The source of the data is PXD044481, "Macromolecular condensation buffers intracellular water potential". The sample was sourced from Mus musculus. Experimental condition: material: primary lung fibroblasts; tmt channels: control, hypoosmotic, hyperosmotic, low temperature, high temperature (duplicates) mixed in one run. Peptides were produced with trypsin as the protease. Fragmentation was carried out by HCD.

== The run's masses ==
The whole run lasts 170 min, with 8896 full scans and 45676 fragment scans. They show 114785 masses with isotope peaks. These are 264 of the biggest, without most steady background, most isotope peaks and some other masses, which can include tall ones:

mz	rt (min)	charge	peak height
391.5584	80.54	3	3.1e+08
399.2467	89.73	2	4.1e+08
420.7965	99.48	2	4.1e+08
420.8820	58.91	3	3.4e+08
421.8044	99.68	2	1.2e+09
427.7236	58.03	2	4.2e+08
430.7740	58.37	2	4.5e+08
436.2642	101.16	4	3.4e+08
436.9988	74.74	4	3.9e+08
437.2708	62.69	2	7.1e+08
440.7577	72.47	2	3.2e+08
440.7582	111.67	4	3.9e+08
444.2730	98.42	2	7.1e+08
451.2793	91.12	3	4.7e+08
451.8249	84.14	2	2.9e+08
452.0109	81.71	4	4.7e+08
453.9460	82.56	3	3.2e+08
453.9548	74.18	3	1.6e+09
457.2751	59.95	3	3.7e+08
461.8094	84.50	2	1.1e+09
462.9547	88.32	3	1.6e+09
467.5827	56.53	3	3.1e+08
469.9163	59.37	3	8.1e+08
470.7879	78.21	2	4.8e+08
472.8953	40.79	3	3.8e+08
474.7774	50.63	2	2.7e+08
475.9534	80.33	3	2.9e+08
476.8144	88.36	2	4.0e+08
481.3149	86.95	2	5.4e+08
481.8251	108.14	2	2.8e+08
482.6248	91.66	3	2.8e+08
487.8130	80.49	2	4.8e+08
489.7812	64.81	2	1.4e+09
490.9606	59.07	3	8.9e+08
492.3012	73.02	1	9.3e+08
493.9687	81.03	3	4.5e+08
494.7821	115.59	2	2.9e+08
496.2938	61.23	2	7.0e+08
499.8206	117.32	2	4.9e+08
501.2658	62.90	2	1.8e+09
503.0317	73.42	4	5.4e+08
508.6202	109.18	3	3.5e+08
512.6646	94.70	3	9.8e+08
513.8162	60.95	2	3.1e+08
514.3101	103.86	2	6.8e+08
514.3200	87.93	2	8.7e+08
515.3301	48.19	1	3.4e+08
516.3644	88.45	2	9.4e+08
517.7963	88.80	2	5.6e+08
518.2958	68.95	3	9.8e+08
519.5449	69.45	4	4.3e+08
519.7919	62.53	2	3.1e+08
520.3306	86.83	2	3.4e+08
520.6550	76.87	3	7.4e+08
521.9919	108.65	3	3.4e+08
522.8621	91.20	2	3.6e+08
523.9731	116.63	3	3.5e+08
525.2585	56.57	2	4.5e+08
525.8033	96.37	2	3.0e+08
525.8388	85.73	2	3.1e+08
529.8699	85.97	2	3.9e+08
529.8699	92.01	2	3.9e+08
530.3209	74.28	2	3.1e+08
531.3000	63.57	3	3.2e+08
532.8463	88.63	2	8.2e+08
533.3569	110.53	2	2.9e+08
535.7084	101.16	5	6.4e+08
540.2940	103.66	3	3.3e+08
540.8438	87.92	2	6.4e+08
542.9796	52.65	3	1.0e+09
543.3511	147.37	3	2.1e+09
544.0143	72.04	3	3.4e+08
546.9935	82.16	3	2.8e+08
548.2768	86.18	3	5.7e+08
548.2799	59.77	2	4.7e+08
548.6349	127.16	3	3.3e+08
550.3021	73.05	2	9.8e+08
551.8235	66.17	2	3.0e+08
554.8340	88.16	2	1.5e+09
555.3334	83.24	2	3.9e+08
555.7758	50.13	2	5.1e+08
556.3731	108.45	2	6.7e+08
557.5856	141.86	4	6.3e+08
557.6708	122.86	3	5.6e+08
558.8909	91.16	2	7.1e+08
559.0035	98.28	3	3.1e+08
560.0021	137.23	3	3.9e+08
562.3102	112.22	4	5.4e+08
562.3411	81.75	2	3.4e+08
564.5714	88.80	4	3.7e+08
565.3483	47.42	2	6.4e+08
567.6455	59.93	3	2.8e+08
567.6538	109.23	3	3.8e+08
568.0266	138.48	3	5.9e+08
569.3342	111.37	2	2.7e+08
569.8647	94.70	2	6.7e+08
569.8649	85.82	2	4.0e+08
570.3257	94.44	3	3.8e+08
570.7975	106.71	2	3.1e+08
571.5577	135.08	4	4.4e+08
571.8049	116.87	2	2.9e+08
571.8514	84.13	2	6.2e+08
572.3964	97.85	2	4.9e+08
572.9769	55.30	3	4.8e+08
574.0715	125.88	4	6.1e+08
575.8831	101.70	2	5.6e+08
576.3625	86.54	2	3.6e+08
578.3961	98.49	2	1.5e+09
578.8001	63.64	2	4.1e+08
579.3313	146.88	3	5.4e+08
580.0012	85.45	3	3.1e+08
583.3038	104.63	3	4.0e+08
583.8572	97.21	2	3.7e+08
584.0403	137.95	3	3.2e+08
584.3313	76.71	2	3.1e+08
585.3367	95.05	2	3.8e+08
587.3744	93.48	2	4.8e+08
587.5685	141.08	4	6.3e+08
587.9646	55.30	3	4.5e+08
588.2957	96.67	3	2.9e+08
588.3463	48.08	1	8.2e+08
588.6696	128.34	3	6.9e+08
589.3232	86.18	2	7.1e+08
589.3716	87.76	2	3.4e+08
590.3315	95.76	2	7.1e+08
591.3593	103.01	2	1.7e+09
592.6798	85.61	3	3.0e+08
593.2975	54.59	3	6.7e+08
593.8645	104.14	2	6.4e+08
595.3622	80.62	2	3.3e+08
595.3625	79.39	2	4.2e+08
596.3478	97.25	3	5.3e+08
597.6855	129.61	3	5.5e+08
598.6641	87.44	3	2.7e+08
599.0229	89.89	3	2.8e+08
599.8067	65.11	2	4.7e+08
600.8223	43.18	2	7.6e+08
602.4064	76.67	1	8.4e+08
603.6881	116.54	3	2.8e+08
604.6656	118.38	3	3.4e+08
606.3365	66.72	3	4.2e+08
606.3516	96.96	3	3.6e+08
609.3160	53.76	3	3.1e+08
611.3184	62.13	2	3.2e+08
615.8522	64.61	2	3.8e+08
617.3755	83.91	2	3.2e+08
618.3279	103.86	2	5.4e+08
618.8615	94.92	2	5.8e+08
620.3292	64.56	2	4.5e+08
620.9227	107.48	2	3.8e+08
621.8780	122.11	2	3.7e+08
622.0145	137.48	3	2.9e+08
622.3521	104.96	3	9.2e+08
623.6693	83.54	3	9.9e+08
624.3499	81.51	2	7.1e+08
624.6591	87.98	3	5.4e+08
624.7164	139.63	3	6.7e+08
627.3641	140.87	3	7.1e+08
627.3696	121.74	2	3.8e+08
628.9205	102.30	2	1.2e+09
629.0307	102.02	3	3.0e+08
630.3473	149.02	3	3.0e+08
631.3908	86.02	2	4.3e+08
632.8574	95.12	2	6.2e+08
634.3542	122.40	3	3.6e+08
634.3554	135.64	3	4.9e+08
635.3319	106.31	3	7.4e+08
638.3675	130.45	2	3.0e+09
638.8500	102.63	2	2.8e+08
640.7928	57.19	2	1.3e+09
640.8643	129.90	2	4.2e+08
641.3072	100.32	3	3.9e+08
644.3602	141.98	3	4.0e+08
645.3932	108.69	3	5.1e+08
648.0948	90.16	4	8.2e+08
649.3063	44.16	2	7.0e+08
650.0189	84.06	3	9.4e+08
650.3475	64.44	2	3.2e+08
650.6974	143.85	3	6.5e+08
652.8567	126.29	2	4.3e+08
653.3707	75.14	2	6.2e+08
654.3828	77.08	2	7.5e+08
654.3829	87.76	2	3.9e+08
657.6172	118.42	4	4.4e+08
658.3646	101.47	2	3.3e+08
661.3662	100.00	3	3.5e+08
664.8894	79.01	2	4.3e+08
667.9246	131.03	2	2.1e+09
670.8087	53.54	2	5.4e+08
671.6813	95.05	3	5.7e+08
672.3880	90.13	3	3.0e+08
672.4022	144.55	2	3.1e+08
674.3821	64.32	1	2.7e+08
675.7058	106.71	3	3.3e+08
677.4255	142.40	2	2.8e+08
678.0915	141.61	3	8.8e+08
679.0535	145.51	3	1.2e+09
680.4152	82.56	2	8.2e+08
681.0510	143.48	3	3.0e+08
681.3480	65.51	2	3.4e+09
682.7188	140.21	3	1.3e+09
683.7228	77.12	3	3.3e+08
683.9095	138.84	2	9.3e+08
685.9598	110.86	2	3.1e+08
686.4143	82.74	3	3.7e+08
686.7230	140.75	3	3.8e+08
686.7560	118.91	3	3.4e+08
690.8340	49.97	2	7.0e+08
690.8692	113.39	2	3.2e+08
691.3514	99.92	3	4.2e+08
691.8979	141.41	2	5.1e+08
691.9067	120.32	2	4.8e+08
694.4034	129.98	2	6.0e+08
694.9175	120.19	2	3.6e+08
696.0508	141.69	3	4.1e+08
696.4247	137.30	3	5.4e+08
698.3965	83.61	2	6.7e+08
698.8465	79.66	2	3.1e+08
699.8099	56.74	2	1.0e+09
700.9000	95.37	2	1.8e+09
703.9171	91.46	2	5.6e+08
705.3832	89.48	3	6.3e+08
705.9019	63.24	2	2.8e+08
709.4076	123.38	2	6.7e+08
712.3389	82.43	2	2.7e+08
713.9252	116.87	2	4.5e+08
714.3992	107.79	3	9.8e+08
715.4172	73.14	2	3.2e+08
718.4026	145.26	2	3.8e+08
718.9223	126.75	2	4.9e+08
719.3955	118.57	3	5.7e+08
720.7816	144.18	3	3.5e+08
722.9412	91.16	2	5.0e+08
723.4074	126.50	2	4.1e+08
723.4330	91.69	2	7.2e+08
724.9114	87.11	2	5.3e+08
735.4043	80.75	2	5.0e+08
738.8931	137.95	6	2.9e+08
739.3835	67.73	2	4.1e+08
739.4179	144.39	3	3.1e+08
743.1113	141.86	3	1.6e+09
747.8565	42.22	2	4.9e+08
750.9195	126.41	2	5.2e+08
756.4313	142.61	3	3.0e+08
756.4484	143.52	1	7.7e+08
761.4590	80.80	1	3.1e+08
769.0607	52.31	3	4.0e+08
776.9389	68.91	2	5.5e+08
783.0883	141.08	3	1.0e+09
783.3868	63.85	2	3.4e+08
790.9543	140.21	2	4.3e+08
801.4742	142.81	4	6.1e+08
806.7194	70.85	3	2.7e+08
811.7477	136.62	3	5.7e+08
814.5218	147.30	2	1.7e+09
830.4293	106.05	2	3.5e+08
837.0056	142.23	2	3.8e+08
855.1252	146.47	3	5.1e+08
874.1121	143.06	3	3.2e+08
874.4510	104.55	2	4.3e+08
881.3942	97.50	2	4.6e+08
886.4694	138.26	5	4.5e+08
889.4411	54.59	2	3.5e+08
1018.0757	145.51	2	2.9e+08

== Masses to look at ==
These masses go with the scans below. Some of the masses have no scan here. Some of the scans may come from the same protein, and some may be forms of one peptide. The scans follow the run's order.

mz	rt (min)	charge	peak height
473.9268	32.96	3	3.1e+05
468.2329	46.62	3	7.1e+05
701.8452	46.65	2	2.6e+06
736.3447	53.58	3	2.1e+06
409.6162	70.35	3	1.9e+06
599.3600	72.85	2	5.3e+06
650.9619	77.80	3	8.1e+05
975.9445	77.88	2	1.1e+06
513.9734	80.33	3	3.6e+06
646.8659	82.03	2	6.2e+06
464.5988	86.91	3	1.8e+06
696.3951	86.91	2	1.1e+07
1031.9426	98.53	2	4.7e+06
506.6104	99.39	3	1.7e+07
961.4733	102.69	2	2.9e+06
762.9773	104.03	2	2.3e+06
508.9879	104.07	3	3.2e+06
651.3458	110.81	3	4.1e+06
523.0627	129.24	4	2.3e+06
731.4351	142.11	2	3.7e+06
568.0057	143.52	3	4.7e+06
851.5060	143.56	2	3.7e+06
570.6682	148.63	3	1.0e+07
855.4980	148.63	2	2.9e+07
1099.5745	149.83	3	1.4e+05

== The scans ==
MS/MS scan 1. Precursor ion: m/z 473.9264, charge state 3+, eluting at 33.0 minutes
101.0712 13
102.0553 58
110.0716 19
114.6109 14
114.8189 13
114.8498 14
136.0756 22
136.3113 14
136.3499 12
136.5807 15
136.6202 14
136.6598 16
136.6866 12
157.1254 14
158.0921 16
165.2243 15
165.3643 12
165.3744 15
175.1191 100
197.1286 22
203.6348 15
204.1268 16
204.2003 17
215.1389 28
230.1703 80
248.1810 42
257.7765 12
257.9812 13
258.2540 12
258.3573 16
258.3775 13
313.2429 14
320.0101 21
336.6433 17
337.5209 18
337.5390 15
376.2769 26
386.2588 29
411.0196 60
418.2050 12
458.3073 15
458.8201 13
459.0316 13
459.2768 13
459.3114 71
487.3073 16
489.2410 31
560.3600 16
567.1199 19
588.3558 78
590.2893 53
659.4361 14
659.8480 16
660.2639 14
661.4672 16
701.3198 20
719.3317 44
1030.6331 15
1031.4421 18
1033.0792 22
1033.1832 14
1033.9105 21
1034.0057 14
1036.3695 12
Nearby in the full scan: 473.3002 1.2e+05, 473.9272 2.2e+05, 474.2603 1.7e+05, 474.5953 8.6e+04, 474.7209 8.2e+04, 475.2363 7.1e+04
Likeliest peptide: no reliable match

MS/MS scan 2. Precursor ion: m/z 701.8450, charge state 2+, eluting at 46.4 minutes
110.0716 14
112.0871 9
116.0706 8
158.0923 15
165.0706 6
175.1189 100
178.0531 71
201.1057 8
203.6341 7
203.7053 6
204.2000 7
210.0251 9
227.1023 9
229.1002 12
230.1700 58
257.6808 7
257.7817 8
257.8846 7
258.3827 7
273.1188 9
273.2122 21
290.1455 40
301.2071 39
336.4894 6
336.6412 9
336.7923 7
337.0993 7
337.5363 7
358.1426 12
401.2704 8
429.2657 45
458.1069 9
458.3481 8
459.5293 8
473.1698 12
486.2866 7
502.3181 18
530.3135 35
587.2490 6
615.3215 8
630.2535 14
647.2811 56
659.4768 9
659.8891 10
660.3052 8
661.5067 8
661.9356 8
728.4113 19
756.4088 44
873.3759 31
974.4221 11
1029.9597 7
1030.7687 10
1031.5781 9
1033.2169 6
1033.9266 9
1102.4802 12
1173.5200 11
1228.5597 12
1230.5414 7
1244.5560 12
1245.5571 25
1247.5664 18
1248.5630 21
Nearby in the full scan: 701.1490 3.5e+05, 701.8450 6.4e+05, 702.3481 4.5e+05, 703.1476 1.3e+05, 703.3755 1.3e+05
Likeliest peptide: [+229.1629]-AQTPEPMEDR, probability 0.99
Peaks accounted for: 112.0871 Imm-R-NH3, 158.0923 y1-NH3, 175.1189 y1, 201.1057 PM-CO internal, 227.1023 PE internal, 229.1002 PM internal, 230.1700 intact tag, 273.1188 y2-NH3, 273.2122 a1, 290.1455 y2, 301.2071 b1, 358.1426 EPM internal, 401.2704 a2, 429.2657 b2, 473.1698 PMED internal, 502.3181 a3, 530.3135 b3, 630.2535 y5-NH3, 647.2811 y5, 728.4113 a5, 756.4088 b5, 873.3759 y7, 974.4221 y8, 1102.4802 y9, 1228.5597 b9

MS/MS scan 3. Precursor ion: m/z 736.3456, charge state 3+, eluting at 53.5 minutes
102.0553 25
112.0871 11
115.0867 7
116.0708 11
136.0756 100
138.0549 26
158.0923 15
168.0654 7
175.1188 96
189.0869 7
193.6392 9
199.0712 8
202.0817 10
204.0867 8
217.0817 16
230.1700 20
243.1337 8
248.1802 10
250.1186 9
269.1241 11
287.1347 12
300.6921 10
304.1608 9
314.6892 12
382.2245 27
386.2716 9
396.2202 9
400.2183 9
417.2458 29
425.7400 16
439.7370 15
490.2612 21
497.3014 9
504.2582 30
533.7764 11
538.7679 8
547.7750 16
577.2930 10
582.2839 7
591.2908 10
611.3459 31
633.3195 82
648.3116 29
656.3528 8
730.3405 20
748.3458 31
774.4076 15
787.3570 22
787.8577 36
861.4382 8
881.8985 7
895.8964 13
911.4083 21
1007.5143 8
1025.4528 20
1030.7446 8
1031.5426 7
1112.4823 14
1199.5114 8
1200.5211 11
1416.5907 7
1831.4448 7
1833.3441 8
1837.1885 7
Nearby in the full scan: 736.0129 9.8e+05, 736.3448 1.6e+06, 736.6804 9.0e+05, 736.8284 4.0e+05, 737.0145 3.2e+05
Likeliest peptide: [+229.1629]-RQNYSESSNYDSELER picked at isotope +1, probability 0.99
Peaks accounted for: 102.0553 Imm-E, 112.0871 Imm-R-NH3, 136.0756 Imm-Y, 158.0923 y1-NH3, 175.1188 y1, 189.0869 SE-CO internal, 193.6392 b1^2, 199.0712 SE-H2O internal, 202.0817 SN internal, 217.0817 SE internal, 230.1700 intact tag, 243.1337 EL internal, 287.1347 y2-NH3, 304.1608 y2, 314.6892 b3^2, 386.2716 b1, 396.2202 b4^2, 400.2183 y3-NH3, 417.2458 y3, 439.7370 b5^2, 497.3014 b2-NH3, 504.2582 b6^2, 538.7679 b7-H2O^2, 547.7750 b7^2, 582.2839 b8-H2O^2, 591.2908 b8^2, 611.3459 b3-NH3, 633.3195 y5, 648.3116 b9^2, 730.3405 precursor-NH3^3, 748.3458 y6, 774.4076 b4-NH3, 787.3570 b11^2, 787.8577 b11^2 iso1, 861.4382 b5-NH3, 911.4083 y7, 1007.5143 b6, 1025.4528 y8, 1112.4823 y9, 1199.5114 y10, 1200.5211 y10 iso1

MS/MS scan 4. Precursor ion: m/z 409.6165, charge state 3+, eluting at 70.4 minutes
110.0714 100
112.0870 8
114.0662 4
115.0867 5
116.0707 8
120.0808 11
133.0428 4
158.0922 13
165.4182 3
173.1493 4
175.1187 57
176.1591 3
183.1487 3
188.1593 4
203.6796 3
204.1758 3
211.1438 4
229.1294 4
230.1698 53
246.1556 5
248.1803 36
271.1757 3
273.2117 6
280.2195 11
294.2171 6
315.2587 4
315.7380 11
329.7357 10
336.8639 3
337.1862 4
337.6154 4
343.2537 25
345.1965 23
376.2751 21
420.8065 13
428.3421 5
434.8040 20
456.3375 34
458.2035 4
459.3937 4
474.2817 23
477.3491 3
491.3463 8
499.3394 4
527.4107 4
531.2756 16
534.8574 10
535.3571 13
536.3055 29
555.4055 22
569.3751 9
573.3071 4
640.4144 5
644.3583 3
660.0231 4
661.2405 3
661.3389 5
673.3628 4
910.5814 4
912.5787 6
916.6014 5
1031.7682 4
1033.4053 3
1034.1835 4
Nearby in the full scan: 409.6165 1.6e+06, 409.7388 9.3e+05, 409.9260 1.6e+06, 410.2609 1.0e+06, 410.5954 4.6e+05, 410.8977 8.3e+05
Likeliest peptide: [+229.1629]-K[+229.1629]APLLAR, probability 0.95
Peaks accounted for: 112.0870 Imm-R-NH3, 158.0922 y1-NH3, 175.1187 y1, 229.1294 y2-NH3, 230.1698 intact tag, 246.1556 y2, 294.2171 b1^2, 329.7357 b2^2, 434.8040 b4^2, 491.3463 b5^2, 569.3751 y5, 640.4144 y6

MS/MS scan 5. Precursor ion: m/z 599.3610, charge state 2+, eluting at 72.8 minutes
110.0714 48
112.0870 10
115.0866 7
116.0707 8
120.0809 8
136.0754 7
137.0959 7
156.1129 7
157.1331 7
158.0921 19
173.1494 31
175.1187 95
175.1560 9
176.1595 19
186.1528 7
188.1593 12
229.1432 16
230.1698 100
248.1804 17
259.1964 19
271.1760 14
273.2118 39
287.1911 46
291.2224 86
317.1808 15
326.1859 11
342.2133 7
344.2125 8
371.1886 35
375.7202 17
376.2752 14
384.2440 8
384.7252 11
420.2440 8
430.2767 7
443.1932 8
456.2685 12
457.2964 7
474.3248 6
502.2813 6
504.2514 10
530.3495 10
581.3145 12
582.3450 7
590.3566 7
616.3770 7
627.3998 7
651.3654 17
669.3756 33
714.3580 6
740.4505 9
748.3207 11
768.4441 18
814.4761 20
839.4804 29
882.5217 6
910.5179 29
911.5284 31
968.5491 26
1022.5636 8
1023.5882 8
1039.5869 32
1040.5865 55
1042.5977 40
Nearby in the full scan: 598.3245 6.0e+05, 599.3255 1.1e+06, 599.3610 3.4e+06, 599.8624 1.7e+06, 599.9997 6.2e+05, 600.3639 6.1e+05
Likeliest peptide: [+229.1629]-GPPTSVAALR, probability 0.99
Peaks accounted for: 112.0870 Imm-R-NH3, 158.0921 y1-NH3, 175.1187 y1, 230.1698 intact tag, 259.1964 a1, 271.1760 y2-NH3, 287.1911 b1, 342.2133 y3-NH3, 384.2440 b2, 430.2767 y4, 456.2685 y9^2, 582.3450 b4, 590.3566 precursor-H2O^2, 616.3770 y6, 651.3654 b5-H2O, 669.3756 b5, 740.4505 a6, 768.4441 b6, 814.4761 y8, 839.4804 b7, 882.5217 a8, 910.5179 b8, 911.5284 y9
Likely also present: [+229.1629]-GGGTPDANSLAPPGK[+229.1629] (3+, m/z 599.67): 344.2125 b2, 376.2752 y1, 502.2813 b4, 530.3495 y3, 627.3998 y4, 714.3580 b6

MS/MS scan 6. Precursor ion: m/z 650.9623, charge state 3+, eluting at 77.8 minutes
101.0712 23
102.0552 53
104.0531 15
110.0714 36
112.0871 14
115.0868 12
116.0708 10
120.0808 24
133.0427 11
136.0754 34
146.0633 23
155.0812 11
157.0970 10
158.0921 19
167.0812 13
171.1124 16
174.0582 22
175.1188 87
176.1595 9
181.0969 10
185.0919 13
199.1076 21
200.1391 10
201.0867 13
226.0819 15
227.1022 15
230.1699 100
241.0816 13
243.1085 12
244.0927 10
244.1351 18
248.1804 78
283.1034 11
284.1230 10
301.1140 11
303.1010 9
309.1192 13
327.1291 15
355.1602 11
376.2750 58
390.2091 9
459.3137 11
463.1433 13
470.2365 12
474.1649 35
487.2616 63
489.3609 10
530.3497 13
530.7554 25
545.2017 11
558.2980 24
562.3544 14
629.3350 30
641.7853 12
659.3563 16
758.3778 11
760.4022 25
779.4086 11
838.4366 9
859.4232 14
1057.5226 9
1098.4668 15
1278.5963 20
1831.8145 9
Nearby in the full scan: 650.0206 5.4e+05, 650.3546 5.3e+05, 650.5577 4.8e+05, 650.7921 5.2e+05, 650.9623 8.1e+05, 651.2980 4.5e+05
Likeliest peptide: [+42.0106]-MENGAVYSPTTEAAPGTGR, probability 0.90
Peaks accounted for: 102.0552 Imm-E, 104.0531 Imm-M, 112.0871 Imm-R-NH3, 136.0754 Imm-Y, 146.0633 a1, 158.0921 y1-NH3, 174.0582 b1, 175.1188 y1, 243.1085 NGA internal, 244.1351 y5^2, 283.1034 ENG-H2O internal, 301.1140 ENG internal, 303.1010 b2, 390.2091 y4, 470.2365 y5-NH3, 474.1649 b4, 487.2616 y5, 545.2017 b5, 558.2980 y6, 629.3350 y7, 758.3778 y8, 859.4232 y9, 1057.5226 y11

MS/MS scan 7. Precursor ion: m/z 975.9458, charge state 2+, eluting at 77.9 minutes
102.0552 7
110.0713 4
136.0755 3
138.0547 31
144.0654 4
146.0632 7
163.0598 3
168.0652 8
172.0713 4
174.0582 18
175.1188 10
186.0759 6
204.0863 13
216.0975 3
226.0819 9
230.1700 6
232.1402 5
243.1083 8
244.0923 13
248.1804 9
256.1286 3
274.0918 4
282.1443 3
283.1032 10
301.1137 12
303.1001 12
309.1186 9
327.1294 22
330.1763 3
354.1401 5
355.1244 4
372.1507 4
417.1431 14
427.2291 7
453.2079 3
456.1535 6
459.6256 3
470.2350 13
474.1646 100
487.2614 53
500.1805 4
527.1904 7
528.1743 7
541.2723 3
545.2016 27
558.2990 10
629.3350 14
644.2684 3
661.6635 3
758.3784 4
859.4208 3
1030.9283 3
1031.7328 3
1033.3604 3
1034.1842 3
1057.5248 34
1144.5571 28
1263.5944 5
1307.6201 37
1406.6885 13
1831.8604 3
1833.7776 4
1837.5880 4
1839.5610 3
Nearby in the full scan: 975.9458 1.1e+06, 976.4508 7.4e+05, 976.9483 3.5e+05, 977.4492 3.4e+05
Same neutral mass as scan 6, in a different charge state and at about the same time. Shared peaks include scan 6's b5, y1, y5, y6, y7, y8, y9 and y11.
Likeliest peptide: [+42.0106]-MENGAVYSPTTEAAPGTGR, probability 0.99
Peaks accounted for: 102.0552 Imm-E, 136.0755 Imm-Y, 146.0632 a1, 172.0713 NG internal, 174.0582 b1, 175.1188 y1, 216.0975 GTG internal, 226.0819 EN-H2O internal, 232.1402 y2, 243.1083 NGA internal, 244.0923 EN internal, 256.1286 PGT internal, 283.1032 ENG-H2O internal, 301.1137 ENG internal, 303.1001 b2, 372.1507 ENGA internal, 417.1431 b3, 456.1535 b4-H2O, 470.2350 y5-NH3, 474.1646 b4, 487.2614 y5, 527.1904 b5-H2O, 528.1743 b5-NH3, 541.2723 y6-NH3, 545.2016 b5, 558.2990 y6, 629.3350 y7, 644.2684 b6, 758.3784 y8, 859.4208 y9, 1057.5248 y11, 1144.5571 y12, 1307.6201 y13, 1406.6885 y14

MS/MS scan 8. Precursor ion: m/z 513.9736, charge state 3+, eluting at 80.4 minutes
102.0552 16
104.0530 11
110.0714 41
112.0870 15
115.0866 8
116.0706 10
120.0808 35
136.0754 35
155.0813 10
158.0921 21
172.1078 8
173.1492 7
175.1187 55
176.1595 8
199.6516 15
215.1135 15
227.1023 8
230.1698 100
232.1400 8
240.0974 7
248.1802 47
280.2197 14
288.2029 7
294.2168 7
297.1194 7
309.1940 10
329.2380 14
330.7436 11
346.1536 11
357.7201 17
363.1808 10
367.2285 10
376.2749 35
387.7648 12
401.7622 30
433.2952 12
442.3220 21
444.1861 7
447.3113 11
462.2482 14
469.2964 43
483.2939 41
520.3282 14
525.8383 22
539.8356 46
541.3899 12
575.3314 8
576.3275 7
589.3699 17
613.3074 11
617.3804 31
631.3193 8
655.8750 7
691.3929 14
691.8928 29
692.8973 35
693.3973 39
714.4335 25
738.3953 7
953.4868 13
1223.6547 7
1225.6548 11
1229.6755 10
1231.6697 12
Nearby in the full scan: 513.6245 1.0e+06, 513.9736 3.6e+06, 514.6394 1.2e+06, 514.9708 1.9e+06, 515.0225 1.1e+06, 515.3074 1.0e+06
Likeliest peptide: [+229.1629]-K[+229.1629]TNYLVMGR, probability 0.99
Peaks accounted for: 104.0530 Imm-M, 112.0870 Imm-R-NH3, 136.0754 Imm-Y, 158.0921 y1-NH3, 175.1187 y1, 215.1135 y2-NH3, 230.1698 intact tag, 232.1400 y2, 294.2168 b1^2, 346.1536 y3-NH3, 363.1808 y3, 401.7622 b3^2, 462.2482 y4, 483.2939 b4^2, 539.8356 b5^2, 575.3314 y5, 589.3699 b6^2, 738.3953 y6, 953.4868 y8

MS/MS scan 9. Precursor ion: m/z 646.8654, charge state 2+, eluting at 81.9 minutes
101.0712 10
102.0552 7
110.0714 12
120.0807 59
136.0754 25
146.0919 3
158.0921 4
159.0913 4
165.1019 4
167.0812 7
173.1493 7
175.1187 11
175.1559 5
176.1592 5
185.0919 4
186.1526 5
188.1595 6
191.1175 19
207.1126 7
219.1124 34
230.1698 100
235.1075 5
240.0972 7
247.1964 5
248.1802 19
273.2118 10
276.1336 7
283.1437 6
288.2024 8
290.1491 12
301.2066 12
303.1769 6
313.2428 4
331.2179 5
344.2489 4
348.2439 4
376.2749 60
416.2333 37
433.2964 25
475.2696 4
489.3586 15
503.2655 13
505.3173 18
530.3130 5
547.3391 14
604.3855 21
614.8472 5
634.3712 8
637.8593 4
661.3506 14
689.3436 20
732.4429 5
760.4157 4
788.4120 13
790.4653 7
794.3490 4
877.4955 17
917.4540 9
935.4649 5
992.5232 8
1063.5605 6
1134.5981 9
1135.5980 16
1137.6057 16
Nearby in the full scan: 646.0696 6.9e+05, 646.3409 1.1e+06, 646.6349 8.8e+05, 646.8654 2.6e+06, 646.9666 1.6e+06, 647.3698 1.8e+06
Likeliest peptide: [+229.1629]-ADSWVEK[+229.1629], probability 0.99
Peaks accounted for: 102.0552 Imm-E, 159.0913 Imm-W, 230.1698 intact tag, 273.2118 a1, 301.2066 b1, 376.2749 y1, 416.2333 b2, 475.2696 a3, 503.2655 b3, 505.3173 y2, 604.3855 y3, 637.8593 precursor-H2O^2, 661.3506 a4, 689.3436 b4, 760.4157 a5, 788.4120 b5, 790.4653 y4, 877.4955 y5, 917.4540 b6, 992.5232 y6

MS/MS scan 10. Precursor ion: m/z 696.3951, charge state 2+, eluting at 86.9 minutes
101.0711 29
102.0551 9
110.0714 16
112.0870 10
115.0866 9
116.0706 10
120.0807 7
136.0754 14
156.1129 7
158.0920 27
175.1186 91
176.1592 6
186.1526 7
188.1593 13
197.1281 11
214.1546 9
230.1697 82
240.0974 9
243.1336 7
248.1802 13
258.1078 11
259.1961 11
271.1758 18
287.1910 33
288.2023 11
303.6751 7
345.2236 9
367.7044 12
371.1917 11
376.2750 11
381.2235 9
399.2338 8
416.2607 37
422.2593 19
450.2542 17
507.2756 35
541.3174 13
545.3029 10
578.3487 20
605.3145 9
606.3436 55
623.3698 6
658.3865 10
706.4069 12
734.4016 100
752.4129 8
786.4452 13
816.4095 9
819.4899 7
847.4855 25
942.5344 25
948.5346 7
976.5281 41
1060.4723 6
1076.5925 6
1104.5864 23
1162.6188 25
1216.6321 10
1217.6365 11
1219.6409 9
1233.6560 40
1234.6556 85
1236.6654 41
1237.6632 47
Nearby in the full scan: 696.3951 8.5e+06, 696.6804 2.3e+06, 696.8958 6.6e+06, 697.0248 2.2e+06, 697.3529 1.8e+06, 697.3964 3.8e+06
Likeliest peptide: [+229.1629]-GYGVQIEQIR, probability 0.99
Peaks accounted for: 101.0711 Imm-Q, 102.0551 Imm-E, 112.0870 Imm-R-NH3, 136.0754 Imm-Y, 158.0920 y1-NH3, 175.1186 y1, 230.1697 intact tag, 240.0974 EQ-H2O internal, 243.1336 IE internal, 258.1078 EQ internal, 259.1961 a1, 271.1758 y2-NH3, 287.1910 b1, 288.2023 y2, 371.1917 QIE internal, 399.2338 y3-NH3, 416.2607 y3, 422.2593 a2, 450.2542 b2, 507.2756 b3, 545.3029 y4, 578.3487 a4, 606.3436 b4, 658.3865 y5, 706.4069 a5, 734.4016 b5, 786.4452 y6, 819.4899 a6, 847.4855 b6, 942.5344 y8, 948.5346 a7, 976.5281 b7, 1076.5925 a8, 1104.5864 b8

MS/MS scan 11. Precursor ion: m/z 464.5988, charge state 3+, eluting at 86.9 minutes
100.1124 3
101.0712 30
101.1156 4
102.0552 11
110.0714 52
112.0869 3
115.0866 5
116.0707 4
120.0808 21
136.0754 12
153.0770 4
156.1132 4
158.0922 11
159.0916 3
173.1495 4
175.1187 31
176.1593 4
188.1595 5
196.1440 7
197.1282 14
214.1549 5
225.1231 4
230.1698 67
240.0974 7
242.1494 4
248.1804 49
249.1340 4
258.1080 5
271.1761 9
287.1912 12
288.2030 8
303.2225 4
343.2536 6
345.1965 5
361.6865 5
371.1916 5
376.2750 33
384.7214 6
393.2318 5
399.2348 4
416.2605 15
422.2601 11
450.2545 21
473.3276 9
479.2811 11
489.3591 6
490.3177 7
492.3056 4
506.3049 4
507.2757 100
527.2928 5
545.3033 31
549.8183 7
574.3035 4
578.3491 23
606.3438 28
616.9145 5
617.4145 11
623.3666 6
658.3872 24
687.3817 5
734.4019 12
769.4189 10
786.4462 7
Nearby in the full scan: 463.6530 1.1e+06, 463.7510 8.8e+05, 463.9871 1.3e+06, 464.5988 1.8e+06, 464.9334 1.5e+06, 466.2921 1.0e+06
The same neutral mass as scan 10, at another charge and at about the same time. Shared peaks include that scan's b4, b5, y1, y2, y3, y4, y5 and y6.
Likeliest peptide: [+229.1629]-GYGVQIEQIR, probability 0.99
Peaks accounted for: 101.0712 Imm-Q, 102.0552 Imm-E, 112.0869 Imm-R-NH3, 136.0754 Imm-Y, 158.0922 y1-NH3, 175.1187 y1, 214.1549 QI-CO internal, 230.1698 intact tag, 240.0974 EQ-H2O internal, 242.1494 QI internal, 258.1080 EQ internal, 271.1761 y2-NH3, 287.1912 b1, 288.2030 y2, 371.1916 QIE internal, 384.7214 y6-H2O^2, 399.2348 y3-NH3, 416.2605 y3, 422.2601 a2, 450.2545 b2, 479.2811 a3, 507.2757 b3, 527.2928 y4-H2O, 545.3033 y4, 578.3491 a4, 606.3438 b4, 658.3872 y5, 734.4019 b5, 769.4189 y6-NH3, 786.4462 y6

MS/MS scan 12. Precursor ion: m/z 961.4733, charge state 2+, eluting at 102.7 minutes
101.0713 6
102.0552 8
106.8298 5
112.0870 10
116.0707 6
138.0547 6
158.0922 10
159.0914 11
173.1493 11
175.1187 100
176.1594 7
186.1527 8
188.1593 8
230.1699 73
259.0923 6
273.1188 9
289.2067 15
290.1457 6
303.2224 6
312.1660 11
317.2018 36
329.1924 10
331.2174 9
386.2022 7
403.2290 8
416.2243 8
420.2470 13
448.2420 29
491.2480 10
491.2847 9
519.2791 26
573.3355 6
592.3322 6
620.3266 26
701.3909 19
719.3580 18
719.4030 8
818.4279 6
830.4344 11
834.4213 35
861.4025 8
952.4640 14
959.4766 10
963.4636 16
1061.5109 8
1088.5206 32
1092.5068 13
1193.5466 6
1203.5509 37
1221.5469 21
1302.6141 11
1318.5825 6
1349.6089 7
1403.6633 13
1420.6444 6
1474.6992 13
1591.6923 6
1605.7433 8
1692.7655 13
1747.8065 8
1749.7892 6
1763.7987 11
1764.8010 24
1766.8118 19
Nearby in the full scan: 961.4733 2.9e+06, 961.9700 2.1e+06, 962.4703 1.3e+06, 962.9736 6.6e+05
Likeliest peptide: [+229.1629]-SMATVDEEEQAVLDR, probability 0.99
Peaks accounted for: 101.0713 Imm-Q, 102.0552 Imm-E, 112.0870 Imm-R-NH3, 158.0922 y1-NH3, 175.1187 y1, 230.1699 intact tag, 259.0923 EE internal, 273.1188 y2-NH3, 289.2067 a1, 290.1457 y2, 317.2018 b1, 386.2022 y3-NH3, 403.2290 y3, 420.2470 a2, 448.2420 b2, 491.2847 a3, 519.2791 b3, 573.3355 y5, 592.3322 a4, 620.3266 b4, 701.3909 y6, 830.4344 y7, 834.4213 b6, 952.4640 precursor-H2O^2, 959.4766 y8, 963.4636 b7, 1088.5206 y9, 1092.5068 b8, 1193.5466 a9, 1203.5509 y10, 1221.5469 b9, 1302.6141 y11, 1349.6089 b10, 1403.6633 y12, 1420.6444 b11, 1474.6992 y13, 1605.7433 y14
Likely also present: [+229.1629]-TC[+57.0215]IDVNEC[+57.0215]WVSPGR (2+, m/z 961.46): 329.1924 y3, 416.2243 y4, 491.2480 b2, 719.3580 b4, 818.4279 b5, 861.4025 y7, 1061.5109 b7, 1318.5825 y11, 1591.6923 y13, 1747.8065 b13

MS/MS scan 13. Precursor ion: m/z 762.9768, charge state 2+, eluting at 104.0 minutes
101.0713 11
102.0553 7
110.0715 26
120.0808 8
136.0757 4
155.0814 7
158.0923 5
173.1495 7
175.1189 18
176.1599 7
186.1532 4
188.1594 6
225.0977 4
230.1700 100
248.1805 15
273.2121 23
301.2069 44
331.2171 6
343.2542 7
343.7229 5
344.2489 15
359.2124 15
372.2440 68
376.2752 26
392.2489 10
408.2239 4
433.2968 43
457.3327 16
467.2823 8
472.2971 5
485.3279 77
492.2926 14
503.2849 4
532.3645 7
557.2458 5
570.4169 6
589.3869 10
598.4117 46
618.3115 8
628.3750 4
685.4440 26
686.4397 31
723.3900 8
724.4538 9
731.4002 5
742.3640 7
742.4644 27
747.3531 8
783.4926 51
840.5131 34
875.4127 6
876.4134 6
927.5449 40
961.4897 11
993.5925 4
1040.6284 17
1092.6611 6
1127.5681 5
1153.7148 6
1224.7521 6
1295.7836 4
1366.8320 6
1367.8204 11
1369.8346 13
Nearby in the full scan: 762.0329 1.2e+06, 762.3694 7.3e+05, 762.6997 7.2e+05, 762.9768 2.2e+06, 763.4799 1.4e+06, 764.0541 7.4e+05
Likeliest peptide: [+229.1629]-AALLSGPPGVGK[+229.1629], probability 0.99
Peaks accounted for: 155.0814 GP internal, 230.1700 intact tag, 273.2121 a1, 301.2069 b1, 344.2489 a2, 372.2440 b2, 376.2752 y1, 392.2489 y6^2, 408.2239 PPGVG internal, 433.2968 y2, 457.3327 a3, 485.3279 b3, 532.3645 y3, 570.4169 a4, 589.3869 y4, 598.4117 b4, 685.4440 b5, 686.4397 y5, 724.4538 b6-H2O, 742.4644 b6, 783.4926 y6, 840.5131 y7, 927.5449 y8, 993.5925 b9, 1040.6284 y9, 1092.6611 b10, 1153.7148 y10, 1224.7521 y11

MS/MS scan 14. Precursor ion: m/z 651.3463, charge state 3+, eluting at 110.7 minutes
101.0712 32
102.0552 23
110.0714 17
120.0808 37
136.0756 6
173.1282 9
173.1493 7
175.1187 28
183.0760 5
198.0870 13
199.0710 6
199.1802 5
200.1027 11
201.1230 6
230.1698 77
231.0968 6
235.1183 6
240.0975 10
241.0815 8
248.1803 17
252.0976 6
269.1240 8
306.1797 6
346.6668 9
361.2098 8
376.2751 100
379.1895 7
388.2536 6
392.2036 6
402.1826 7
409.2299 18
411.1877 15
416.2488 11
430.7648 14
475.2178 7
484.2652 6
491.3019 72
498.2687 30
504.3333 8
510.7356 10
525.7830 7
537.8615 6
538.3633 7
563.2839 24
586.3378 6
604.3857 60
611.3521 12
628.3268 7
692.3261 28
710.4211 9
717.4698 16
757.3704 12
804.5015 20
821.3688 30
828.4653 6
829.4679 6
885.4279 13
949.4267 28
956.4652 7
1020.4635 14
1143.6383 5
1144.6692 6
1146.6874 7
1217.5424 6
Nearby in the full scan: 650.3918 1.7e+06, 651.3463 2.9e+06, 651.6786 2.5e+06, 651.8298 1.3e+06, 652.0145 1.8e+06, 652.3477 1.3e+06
Likeliest peptide: [+229.1629]-WM[+15.9949]EEQAQSLIDK[+229.1629], probability 0.99
Peaks accounted for: 101.0712 Imm-Q, 102.0552 Imm-E, 173.1282 SL-CO internal, 200.1027 QA internal, 201.1230 SL internal, 230.1698 intact tag, 376.2751 y1, 388.2536 a1, 416.2488 b1, 491.3019 y2, 563.2839 b2, 604.3857 y3, 628.3268 b3-CH4SO, 692.3261 b3, 717.4698 y4, 757.3704 b4-CH4SO, 804.5015 y5, 821.3688 b4, 885.4279 b5-CH4SO, 949.4267 b5, 956.4652 b6-CH4SO, 1020.4635 b6, 1217.5424 b8-H2O

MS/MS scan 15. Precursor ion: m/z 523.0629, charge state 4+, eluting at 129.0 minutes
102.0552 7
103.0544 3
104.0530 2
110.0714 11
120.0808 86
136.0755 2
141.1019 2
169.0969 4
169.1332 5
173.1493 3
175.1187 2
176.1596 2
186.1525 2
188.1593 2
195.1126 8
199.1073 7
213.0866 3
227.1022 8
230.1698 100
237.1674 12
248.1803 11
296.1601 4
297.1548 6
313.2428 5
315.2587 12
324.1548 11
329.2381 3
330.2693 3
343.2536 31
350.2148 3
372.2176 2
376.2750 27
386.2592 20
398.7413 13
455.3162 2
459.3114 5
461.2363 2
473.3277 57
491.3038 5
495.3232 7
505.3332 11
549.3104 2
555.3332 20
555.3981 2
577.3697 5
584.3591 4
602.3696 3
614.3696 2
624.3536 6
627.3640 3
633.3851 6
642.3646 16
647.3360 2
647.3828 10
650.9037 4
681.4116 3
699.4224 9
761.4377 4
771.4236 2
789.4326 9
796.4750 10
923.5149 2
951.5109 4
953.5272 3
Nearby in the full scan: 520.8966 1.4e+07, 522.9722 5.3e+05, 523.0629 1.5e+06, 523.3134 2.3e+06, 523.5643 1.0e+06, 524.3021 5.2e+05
Likeliest peptide: [+229.1629]-LPDSFFK[+229.1629]PPEPK[+229.1629], probability 0.99
Peaks accounted for: 102.0552 Imm-E, 120.0808 Imm-F, 195.1126 PP internal, 199.1073 PE-CO internal, 213.0866 PD internal, 227.1022 PE internal, 230.1698 intact tag, 237.1674 y2^2, 315.2587 a1, 324.1548 PPE internal, 343.2536 b1, 350.2148 y4^2, 376.2750 y1, 398.7413 y5^2, 455.3162 y2-H2O, 473.3277 y2, 505.3332 FK[+229.1629] internal, 555.3332 b3, 577.3697 y6^2, 584.3591 y3-H2O, 602.3696 y3, 614.3696 a4, 624.3536 b4-H2O, 642.3646 b4, 647.3828 b7^2, 650.9037 y7^2, 681.4116 y4-H2O, 699.4224 y4, 761.4377 a5, 771.4236 b5-H2O, 789.4326 b5, 796.4750 y5, 951.5109 PDSFFK[+229.1629] internal

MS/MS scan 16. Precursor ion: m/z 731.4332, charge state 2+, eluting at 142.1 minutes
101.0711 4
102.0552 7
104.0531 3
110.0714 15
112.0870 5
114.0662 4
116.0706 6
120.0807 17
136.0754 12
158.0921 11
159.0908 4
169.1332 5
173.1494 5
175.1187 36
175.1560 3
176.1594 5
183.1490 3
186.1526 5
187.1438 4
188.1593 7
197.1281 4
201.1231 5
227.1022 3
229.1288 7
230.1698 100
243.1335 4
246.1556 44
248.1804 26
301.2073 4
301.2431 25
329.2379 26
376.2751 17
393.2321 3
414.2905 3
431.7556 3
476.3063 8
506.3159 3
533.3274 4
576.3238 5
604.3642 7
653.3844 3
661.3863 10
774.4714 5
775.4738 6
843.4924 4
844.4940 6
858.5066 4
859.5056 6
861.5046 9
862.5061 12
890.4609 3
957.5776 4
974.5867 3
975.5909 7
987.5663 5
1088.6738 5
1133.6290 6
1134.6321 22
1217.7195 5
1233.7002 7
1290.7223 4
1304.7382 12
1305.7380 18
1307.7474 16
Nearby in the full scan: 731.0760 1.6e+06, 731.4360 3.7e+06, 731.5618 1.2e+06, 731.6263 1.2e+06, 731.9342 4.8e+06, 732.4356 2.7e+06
Likeliest peptide: [+229.1629]-VFQGLSLLEAR, probability 0.99
Peaks accounted for: 101.0711 Imm-Q, 102.0552 Imm-E, 112.0870 Imm-R-NH3, 120.0807 Imm-F, 158.0921 y1-NH3, 175.1187 y1, 229.1288 y2-NH3, 230.1698 intact tag, 246.1556 y2, 301.2431 a1, 329.2379 b1, 476.3063 b2, 604.3642 b3, 661.3863 b4, 774.4714 b5, 843.4924 b6-H2O, 858.5066 y8, 861.5046 b6, 974.5867 b7, 1133.6290 y10

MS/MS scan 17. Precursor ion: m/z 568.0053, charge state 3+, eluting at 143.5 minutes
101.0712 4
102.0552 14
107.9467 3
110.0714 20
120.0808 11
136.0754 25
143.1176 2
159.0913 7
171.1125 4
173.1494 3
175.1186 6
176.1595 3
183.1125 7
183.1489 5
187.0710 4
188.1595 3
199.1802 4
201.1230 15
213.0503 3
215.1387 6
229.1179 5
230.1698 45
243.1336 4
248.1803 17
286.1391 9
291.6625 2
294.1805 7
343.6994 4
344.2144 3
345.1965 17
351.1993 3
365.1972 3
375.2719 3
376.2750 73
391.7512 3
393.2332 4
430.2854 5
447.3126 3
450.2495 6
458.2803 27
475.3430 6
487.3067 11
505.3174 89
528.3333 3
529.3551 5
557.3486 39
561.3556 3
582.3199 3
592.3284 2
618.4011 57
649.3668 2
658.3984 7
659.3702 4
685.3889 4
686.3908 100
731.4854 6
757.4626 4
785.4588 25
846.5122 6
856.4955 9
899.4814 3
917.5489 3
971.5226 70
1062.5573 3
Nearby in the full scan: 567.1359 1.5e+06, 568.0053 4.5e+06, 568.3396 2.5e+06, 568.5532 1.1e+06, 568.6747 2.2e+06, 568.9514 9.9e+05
Likeliest peptide: [+229.1629]-DLVEVADILEK[+229.1629], probability 0.99
Peaks accounted for: 102.0552 Imm-E, 143.1176 VA-CO internal, 171.1125 VA internal, 187.0710 AD internal, 201.1230 VE-CO internal, 215.1387 LE-CO internal, 229.1179 VE internal, 230.1698 intact tag, 243.1336 LE internal, 286.1391 VAD internal, 345.1965 b1, 376.2750 y1, 430.2854 a2, 458.2803 b2, 487.3067 y2-H2O, 505.3174 y2, 529.3551 a3, 557.3486 b3, 618.4011 y3, 658.3984 a4, 686.3908 b4, 731.4854 y4, 757.4626 a5, 785.4588 b5, 846.5122 y5, 856.4955 b6, 917.5489 y6, 971.5226 b7

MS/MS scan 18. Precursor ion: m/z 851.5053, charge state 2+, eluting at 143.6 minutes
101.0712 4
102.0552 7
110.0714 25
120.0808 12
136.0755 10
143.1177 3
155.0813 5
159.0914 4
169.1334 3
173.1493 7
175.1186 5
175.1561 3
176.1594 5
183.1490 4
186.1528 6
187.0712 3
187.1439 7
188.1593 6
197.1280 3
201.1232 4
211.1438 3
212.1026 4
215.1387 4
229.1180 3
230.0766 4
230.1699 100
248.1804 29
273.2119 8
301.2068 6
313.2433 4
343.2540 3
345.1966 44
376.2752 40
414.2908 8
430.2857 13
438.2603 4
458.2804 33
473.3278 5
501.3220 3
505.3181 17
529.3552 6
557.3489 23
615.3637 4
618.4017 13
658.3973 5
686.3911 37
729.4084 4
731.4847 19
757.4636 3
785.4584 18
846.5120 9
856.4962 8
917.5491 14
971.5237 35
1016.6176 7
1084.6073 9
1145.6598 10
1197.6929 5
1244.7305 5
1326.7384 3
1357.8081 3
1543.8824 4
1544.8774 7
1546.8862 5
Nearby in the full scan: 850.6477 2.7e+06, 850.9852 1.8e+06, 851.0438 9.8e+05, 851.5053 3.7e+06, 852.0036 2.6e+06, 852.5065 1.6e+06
Same neutral mass as scan 17, in a different charge state and at about the same time. The peaks in common include scan 17's b6, b7, y1, y2, y3, y4, y5 and y6.
Likeliest peptide: [+229.1629]-DLVEVADILEK[+229.1629], probability 0.99
Peaks accounted for: 102.0552 Imm-E, 187.0712 AD internal, 201.1232 VE-CO internal, 229.1180 VE internal, 230.1699 intact tag, 345.1966 b1, 376.2752 y1, 430.2857 a2, 458.2804 b2, 505.3181 y2, 529.3552 a3, 557.3489 b3, 618.4017 y3, 658.3973 a4, 686.3911 b4, 731.4847 y4, 757.4636 a5, 785.4584 b5, 846.5120 y5, 856.4962 b6, 917.5491 y6, 971.5237 b7, 1016.6176 y7, 1084.6073 b8, 1145.6598 y8, 1197.6929 b9, 1244.7305 y9, 1326.7384 b10, 1357.8081 y10

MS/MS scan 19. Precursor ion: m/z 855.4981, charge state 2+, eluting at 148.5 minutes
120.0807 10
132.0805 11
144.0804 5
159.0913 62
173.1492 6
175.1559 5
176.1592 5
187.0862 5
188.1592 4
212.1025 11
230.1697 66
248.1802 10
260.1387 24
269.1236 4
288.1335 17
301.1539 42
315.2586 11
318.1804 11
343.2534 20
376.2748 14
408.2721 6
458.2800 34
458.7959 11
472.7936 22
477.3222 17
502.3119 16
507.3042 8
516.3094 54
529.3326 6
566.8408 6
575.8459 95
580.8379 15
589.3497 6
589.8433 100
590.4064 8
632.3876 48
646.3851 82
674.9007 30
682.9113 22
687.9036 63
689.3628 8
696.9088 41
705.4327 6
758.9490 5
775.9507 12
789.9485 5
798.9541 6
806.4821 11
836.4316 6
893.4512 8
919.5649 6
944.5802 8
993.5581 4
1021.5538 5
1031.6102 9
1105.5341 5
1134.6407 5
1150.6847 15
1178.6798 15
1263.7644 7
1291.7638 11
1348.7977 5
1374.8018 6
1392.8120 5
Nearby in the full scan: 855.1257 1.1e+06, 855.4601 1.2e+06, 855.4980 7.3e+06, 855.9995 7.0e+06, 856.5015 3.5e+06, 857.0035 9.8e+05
Likeliest peptide: [+229.1629]-LDK[+229.1629]ESFLTWL, probability 0.99
Peaks accounted for: 120.0807 Imm-F, 159.0913 Imm-W, 230.1697 intact tag, 260.1387 TW-CO internal, 288.1335 TW internal, 315.2586 a1, 318.1804 y2, 343.2534 b1, 458.2800 b2, 507.3042 b5-H2O^2, 516.3094 b5^2, 580.8379 b6-H2O^2, 589.8433 b6^2, 646.3851 b7^2, 687.9036 b8-H2O^2, 689.3628 DK[+229.1629]ES internal, 696.9088 b8^2, 789.9485 b9^2, 944.5802 b4, 1031.6102 b5, 1150.6847 a6, 1178.6798 b6, 1263.7644 a7, 1291.7638 b7, 1374.8018 b8-H2O, 1392.8120 b8

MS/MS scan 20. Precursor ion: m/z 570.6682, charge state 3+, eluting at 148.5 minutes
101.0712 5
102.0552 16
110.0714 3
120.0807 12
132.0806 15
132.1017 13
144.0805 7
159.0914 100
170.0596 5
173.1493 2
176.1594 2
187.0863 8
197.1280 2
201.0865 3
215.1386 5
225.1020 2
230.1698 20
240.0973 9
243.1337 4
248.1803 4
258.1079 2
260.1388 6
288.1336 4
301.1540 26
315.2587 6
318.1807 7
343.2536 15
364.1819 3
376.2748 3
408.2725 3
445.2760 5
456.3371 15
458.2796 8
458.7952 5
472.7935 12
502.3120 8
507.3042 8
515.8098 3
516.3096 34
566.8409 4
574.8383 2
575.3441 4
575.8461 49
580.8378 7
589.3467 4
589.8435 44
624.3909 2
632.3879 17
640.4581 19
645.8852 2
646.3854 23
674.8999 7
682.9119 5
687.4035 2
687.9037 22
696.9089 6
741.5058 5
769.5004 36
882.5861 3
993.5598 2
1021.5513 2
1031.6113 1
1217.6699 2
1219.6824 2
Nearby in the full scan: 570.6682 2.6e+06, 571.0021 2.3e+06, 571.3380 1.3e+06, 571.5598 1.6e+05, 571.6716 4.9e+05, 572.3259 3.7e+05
The same neutral mass as scan 19, at another charge and at about the same time. Shared peaks include scan 19's b1, b2, b5, b5^2, b6^2, b7^2, b8^2 and y2.
Likeliest peptide: [+229.1629]-LDK[+229.1629]ESFLTWL, probability 0.99
Peaks accounted for: 102.0552 Imm-E, 120.0807 Imm-F, 132.1017 y1, 159.0914 Imm-W, 197.1280 LT-H2O internal, 215.1386 LT internal, 230.1698 intact tag, 260.1388 TW-CO internal, 288.1336 TW internal, 315.2587 a1, 318.1807 y2, 343.2536 b1, 408.2725 b3^2, 458.2796 b2, 472.7935 b4^2, 507.3042 b5-H2O^2, 516.3096 b5^2, 580.8378 b6-H2O^2, 589.8435 b6^2, 646.3854 b7^2, 687.9037 b8-H2O^2, 696.9089 b8^2, 1031.6113 b5

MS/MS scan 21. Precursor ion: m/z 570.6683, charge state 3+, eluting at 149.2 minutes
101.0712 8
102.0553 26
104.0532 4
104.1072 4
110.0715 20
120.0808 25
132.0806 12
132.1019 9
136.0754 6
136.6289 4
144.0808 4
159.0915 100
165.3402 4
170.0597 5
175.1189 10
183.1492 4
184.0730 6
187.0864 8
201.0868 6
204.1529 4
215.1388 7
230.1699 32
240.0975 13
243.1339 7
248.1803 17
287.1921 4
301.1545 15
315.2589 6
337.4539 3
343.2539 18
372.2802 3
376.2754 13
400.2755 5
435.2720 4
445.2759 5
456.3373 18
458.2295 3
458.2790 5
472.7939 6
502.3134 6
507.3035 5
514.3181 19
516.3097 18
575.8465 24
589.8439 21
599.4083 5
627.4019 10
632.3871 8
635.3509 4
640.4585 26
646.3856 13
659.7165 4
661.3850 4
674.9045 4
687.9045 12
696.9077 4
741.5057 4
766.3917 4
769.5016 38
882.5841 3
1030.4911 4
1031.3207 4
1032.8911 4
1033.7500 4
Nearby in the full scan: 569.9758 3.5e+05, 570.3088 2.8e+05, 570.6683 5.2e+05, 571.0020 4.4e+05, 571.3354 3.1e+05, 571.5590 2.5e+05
Same precursor as scan 20. The peaks in common include that scan's b1, b2, b4^2, b5^2, b6^2, b7^2, b8^2 and y1.
Likeliest peptide: [+229.1629]-LDK[+229.1629]ESFLTWL, probability 0.99
Peaks accounted for: 102.0553 Imm-E, 120.0808 Imm-F, 132.1019 y1, 159.0915 Imm-W, 230.1699 intact tag, 315.2589 a1, 343.2539 b1, 458.2790 b2, 472.7939 b4^2, 507.3035 b5-H2O^2, 516.3097 b5^2, 589.8439 b6^2, 646.3856 b7^2, 687.9045 b8-H2O^2, 696.9077 b8^2
Likely also present: [+229.1629]-GLNLWEMAEFLR (3+, m/z 569.98): 175.1189 y1, 400.2755 b2, 435.2720 y3, 514.3181 b3, 627.4019 b4, 635.3509 y5, 766.3917 y6

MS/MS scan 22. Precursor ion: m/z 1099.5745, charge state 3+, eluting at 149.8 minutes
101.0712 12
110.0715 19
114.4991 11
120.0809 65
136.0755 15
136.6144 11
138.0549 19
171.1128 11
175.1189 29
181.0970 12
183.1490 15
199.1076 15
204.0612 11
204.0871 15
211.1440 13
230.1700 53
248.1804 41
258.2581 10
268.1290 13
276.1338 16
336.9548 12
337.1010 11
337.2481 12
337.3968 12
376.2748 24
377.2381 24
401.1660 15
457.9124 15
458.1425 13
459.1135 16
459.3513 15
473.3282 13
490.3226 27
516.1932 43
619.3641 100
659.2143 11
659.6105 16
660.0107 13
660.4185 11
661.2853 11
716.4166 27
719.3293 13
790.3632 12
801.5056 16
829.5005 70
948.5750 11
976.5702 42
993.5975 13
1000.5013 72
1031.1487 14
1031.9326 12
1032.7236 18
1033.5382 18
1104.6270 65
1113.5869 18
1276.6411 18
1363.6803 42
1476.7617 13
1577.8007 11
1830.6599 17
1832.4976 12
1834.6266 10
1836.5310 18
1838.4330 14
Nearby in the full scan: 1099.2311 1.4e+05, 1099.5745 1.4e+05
Likeliest peptide: [+229.1629]-FLEPIFQPTSDDVTISYLPLAHMFER picked at isotope +1, probability 0.90
Peaks accounted for: 101.0712 Imm-Q, 110.0715 Imm-H, 120.0809 Imm-F, 136.0755 Imm-Y, 171.1128 PT-CO internal, 175.1189 y1, 181.0970 PT-H2O internal, 183.1490 PI-CO internal, 199.1076 PT internal, 211.1440 PI internal, 230.1700 intact tag, 276.1338 FQ internal, 377.2381 b1, 401.1660 PTSD internal, 490.3226 b2, 516.1932 PTSDD internal, 619.3641 b3, 716.4166 b4, 719.3293 y5, 790.3632 y6, 801.5056 a5, 829.5005 b5, 948.5750 a6, 976.5702 b6, 1000.5013 y8, 1104.6270 b7, 1113.5869 y9, 1276.6411 y10, 1363.6803 y11, 1476.7617 y12, 1577.8007 y13

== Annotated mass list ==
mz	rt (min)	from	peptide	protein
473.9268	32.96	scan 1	no label	-
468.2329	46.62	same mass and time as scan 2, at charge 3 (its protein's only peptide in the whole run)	[+229.1629]-AQTPEPMEDR	Ccdc9b (rests on one peptide)
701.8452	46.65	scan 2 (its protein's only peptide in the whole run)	[+229.1629]-AQTPEPMEDR	Ccdc9b (rests on one peptide)
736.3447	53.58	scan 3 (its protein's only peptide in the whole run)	[+229.1629]-RQNYSESSNYDSELER picked at isotope +1	Atrx (rests on one peptide)
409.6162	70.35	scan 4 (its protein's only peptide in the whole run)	[+229.1629]-K[+229.1629]APLLAR	Ank2 (rests on one peptide)
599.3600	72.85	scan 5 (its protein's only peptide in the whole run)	[+229.1629]-GPPTSVAALR	Bcr (rests on one peptide)
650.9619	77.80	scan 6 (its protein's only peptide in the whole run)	[+42.0106]-MENGAVYSPTTEAAPGTGR	Cmtm6 (rests on one peptide)
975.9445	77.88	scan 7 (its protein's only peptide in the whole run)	[+42.0106]-MENGAVYSPTTEAAPGTGR	Cmtm6 (rests on one peptide)
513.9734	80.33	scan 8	[+229.1629]-K[+229.1629]TNYLVMGR	Rfc1
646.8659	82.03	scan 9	[+229.1629]-ADSWVEK[+229.1629]	Ccar2
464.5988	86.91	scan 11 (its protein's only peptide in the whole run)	[+229.1629]-GYGVQIEQIR	Adam17 (rests on one peptide)
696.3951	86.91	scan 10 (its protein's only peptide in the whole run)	[+229.1629]-GYGVQIEQIR	Adam17 (rests on one peptide)
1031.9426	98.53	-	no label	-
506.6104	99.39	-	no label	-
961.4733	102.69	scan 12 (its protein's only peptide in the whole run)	[+229.1629]-SMATVDEEEQAVLDR	Nudcd3 (rests on one peptide)
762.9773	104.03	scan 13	[+229.1629]-AALLSGPPGVGK[+229.1629]	Rfc1
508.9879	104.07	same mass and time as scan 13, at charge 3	[+229.1629]-AALLSGPPGVGK[+229.1629]	Rfc1
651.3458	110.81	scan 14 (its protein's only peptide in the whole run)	[+229.1629]-WM[+15.9949]EEQAQSLIDK[+229.1629]	Snrpc (rests on one peptide)
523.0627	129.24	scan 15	[+229.1629]-LPDSFFK[+229.1629]PPEPK[+229.1629]	Yap1
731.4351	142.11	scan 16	[+229.1629]-VFQGLSLLEAR	Grpel2
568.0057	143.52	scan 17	[+229.1629]-DLVEVADILEK[+229.1629]	Grpel2
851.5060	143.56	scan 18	[+229.1629]-DLVEVADILEK[+229.1629]	Grpel2
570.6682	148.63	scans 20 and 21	[+229.1629]-LDK[+229.1629]ESFLTWL	Yap1
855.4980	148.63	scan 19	[+229.1629]-LDK[+229.1629]ESFLTWL	Yap1
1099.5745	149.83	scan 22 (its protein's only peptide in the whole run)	[+229.1629]-FLEPIFQPTSDDVTISYLPLAHMFER picked at isotope +1	Acsl5 (rests on one peptide)

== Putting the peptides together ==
- Scans 8 and 13: 2 peptides of Replication factor C subunit 1 (Rfc1, P35601). These scans cover residues 441-449 and 630-641 of its 1131 residues.
- Scans 15, 19, 20 and 21: 2 peptides of Transcriptional coactivator YAP1 (Yap1, P46938). These scans cover residues 76-87 and 479-488 of its 488 residues.
- Scans 16, 17 and 18: 2 peptides of GrpE protein homolog 2, mitochondrial (Grpel2, O88396). These scans cover residues 111-121 and 142-152 of its 224 residues.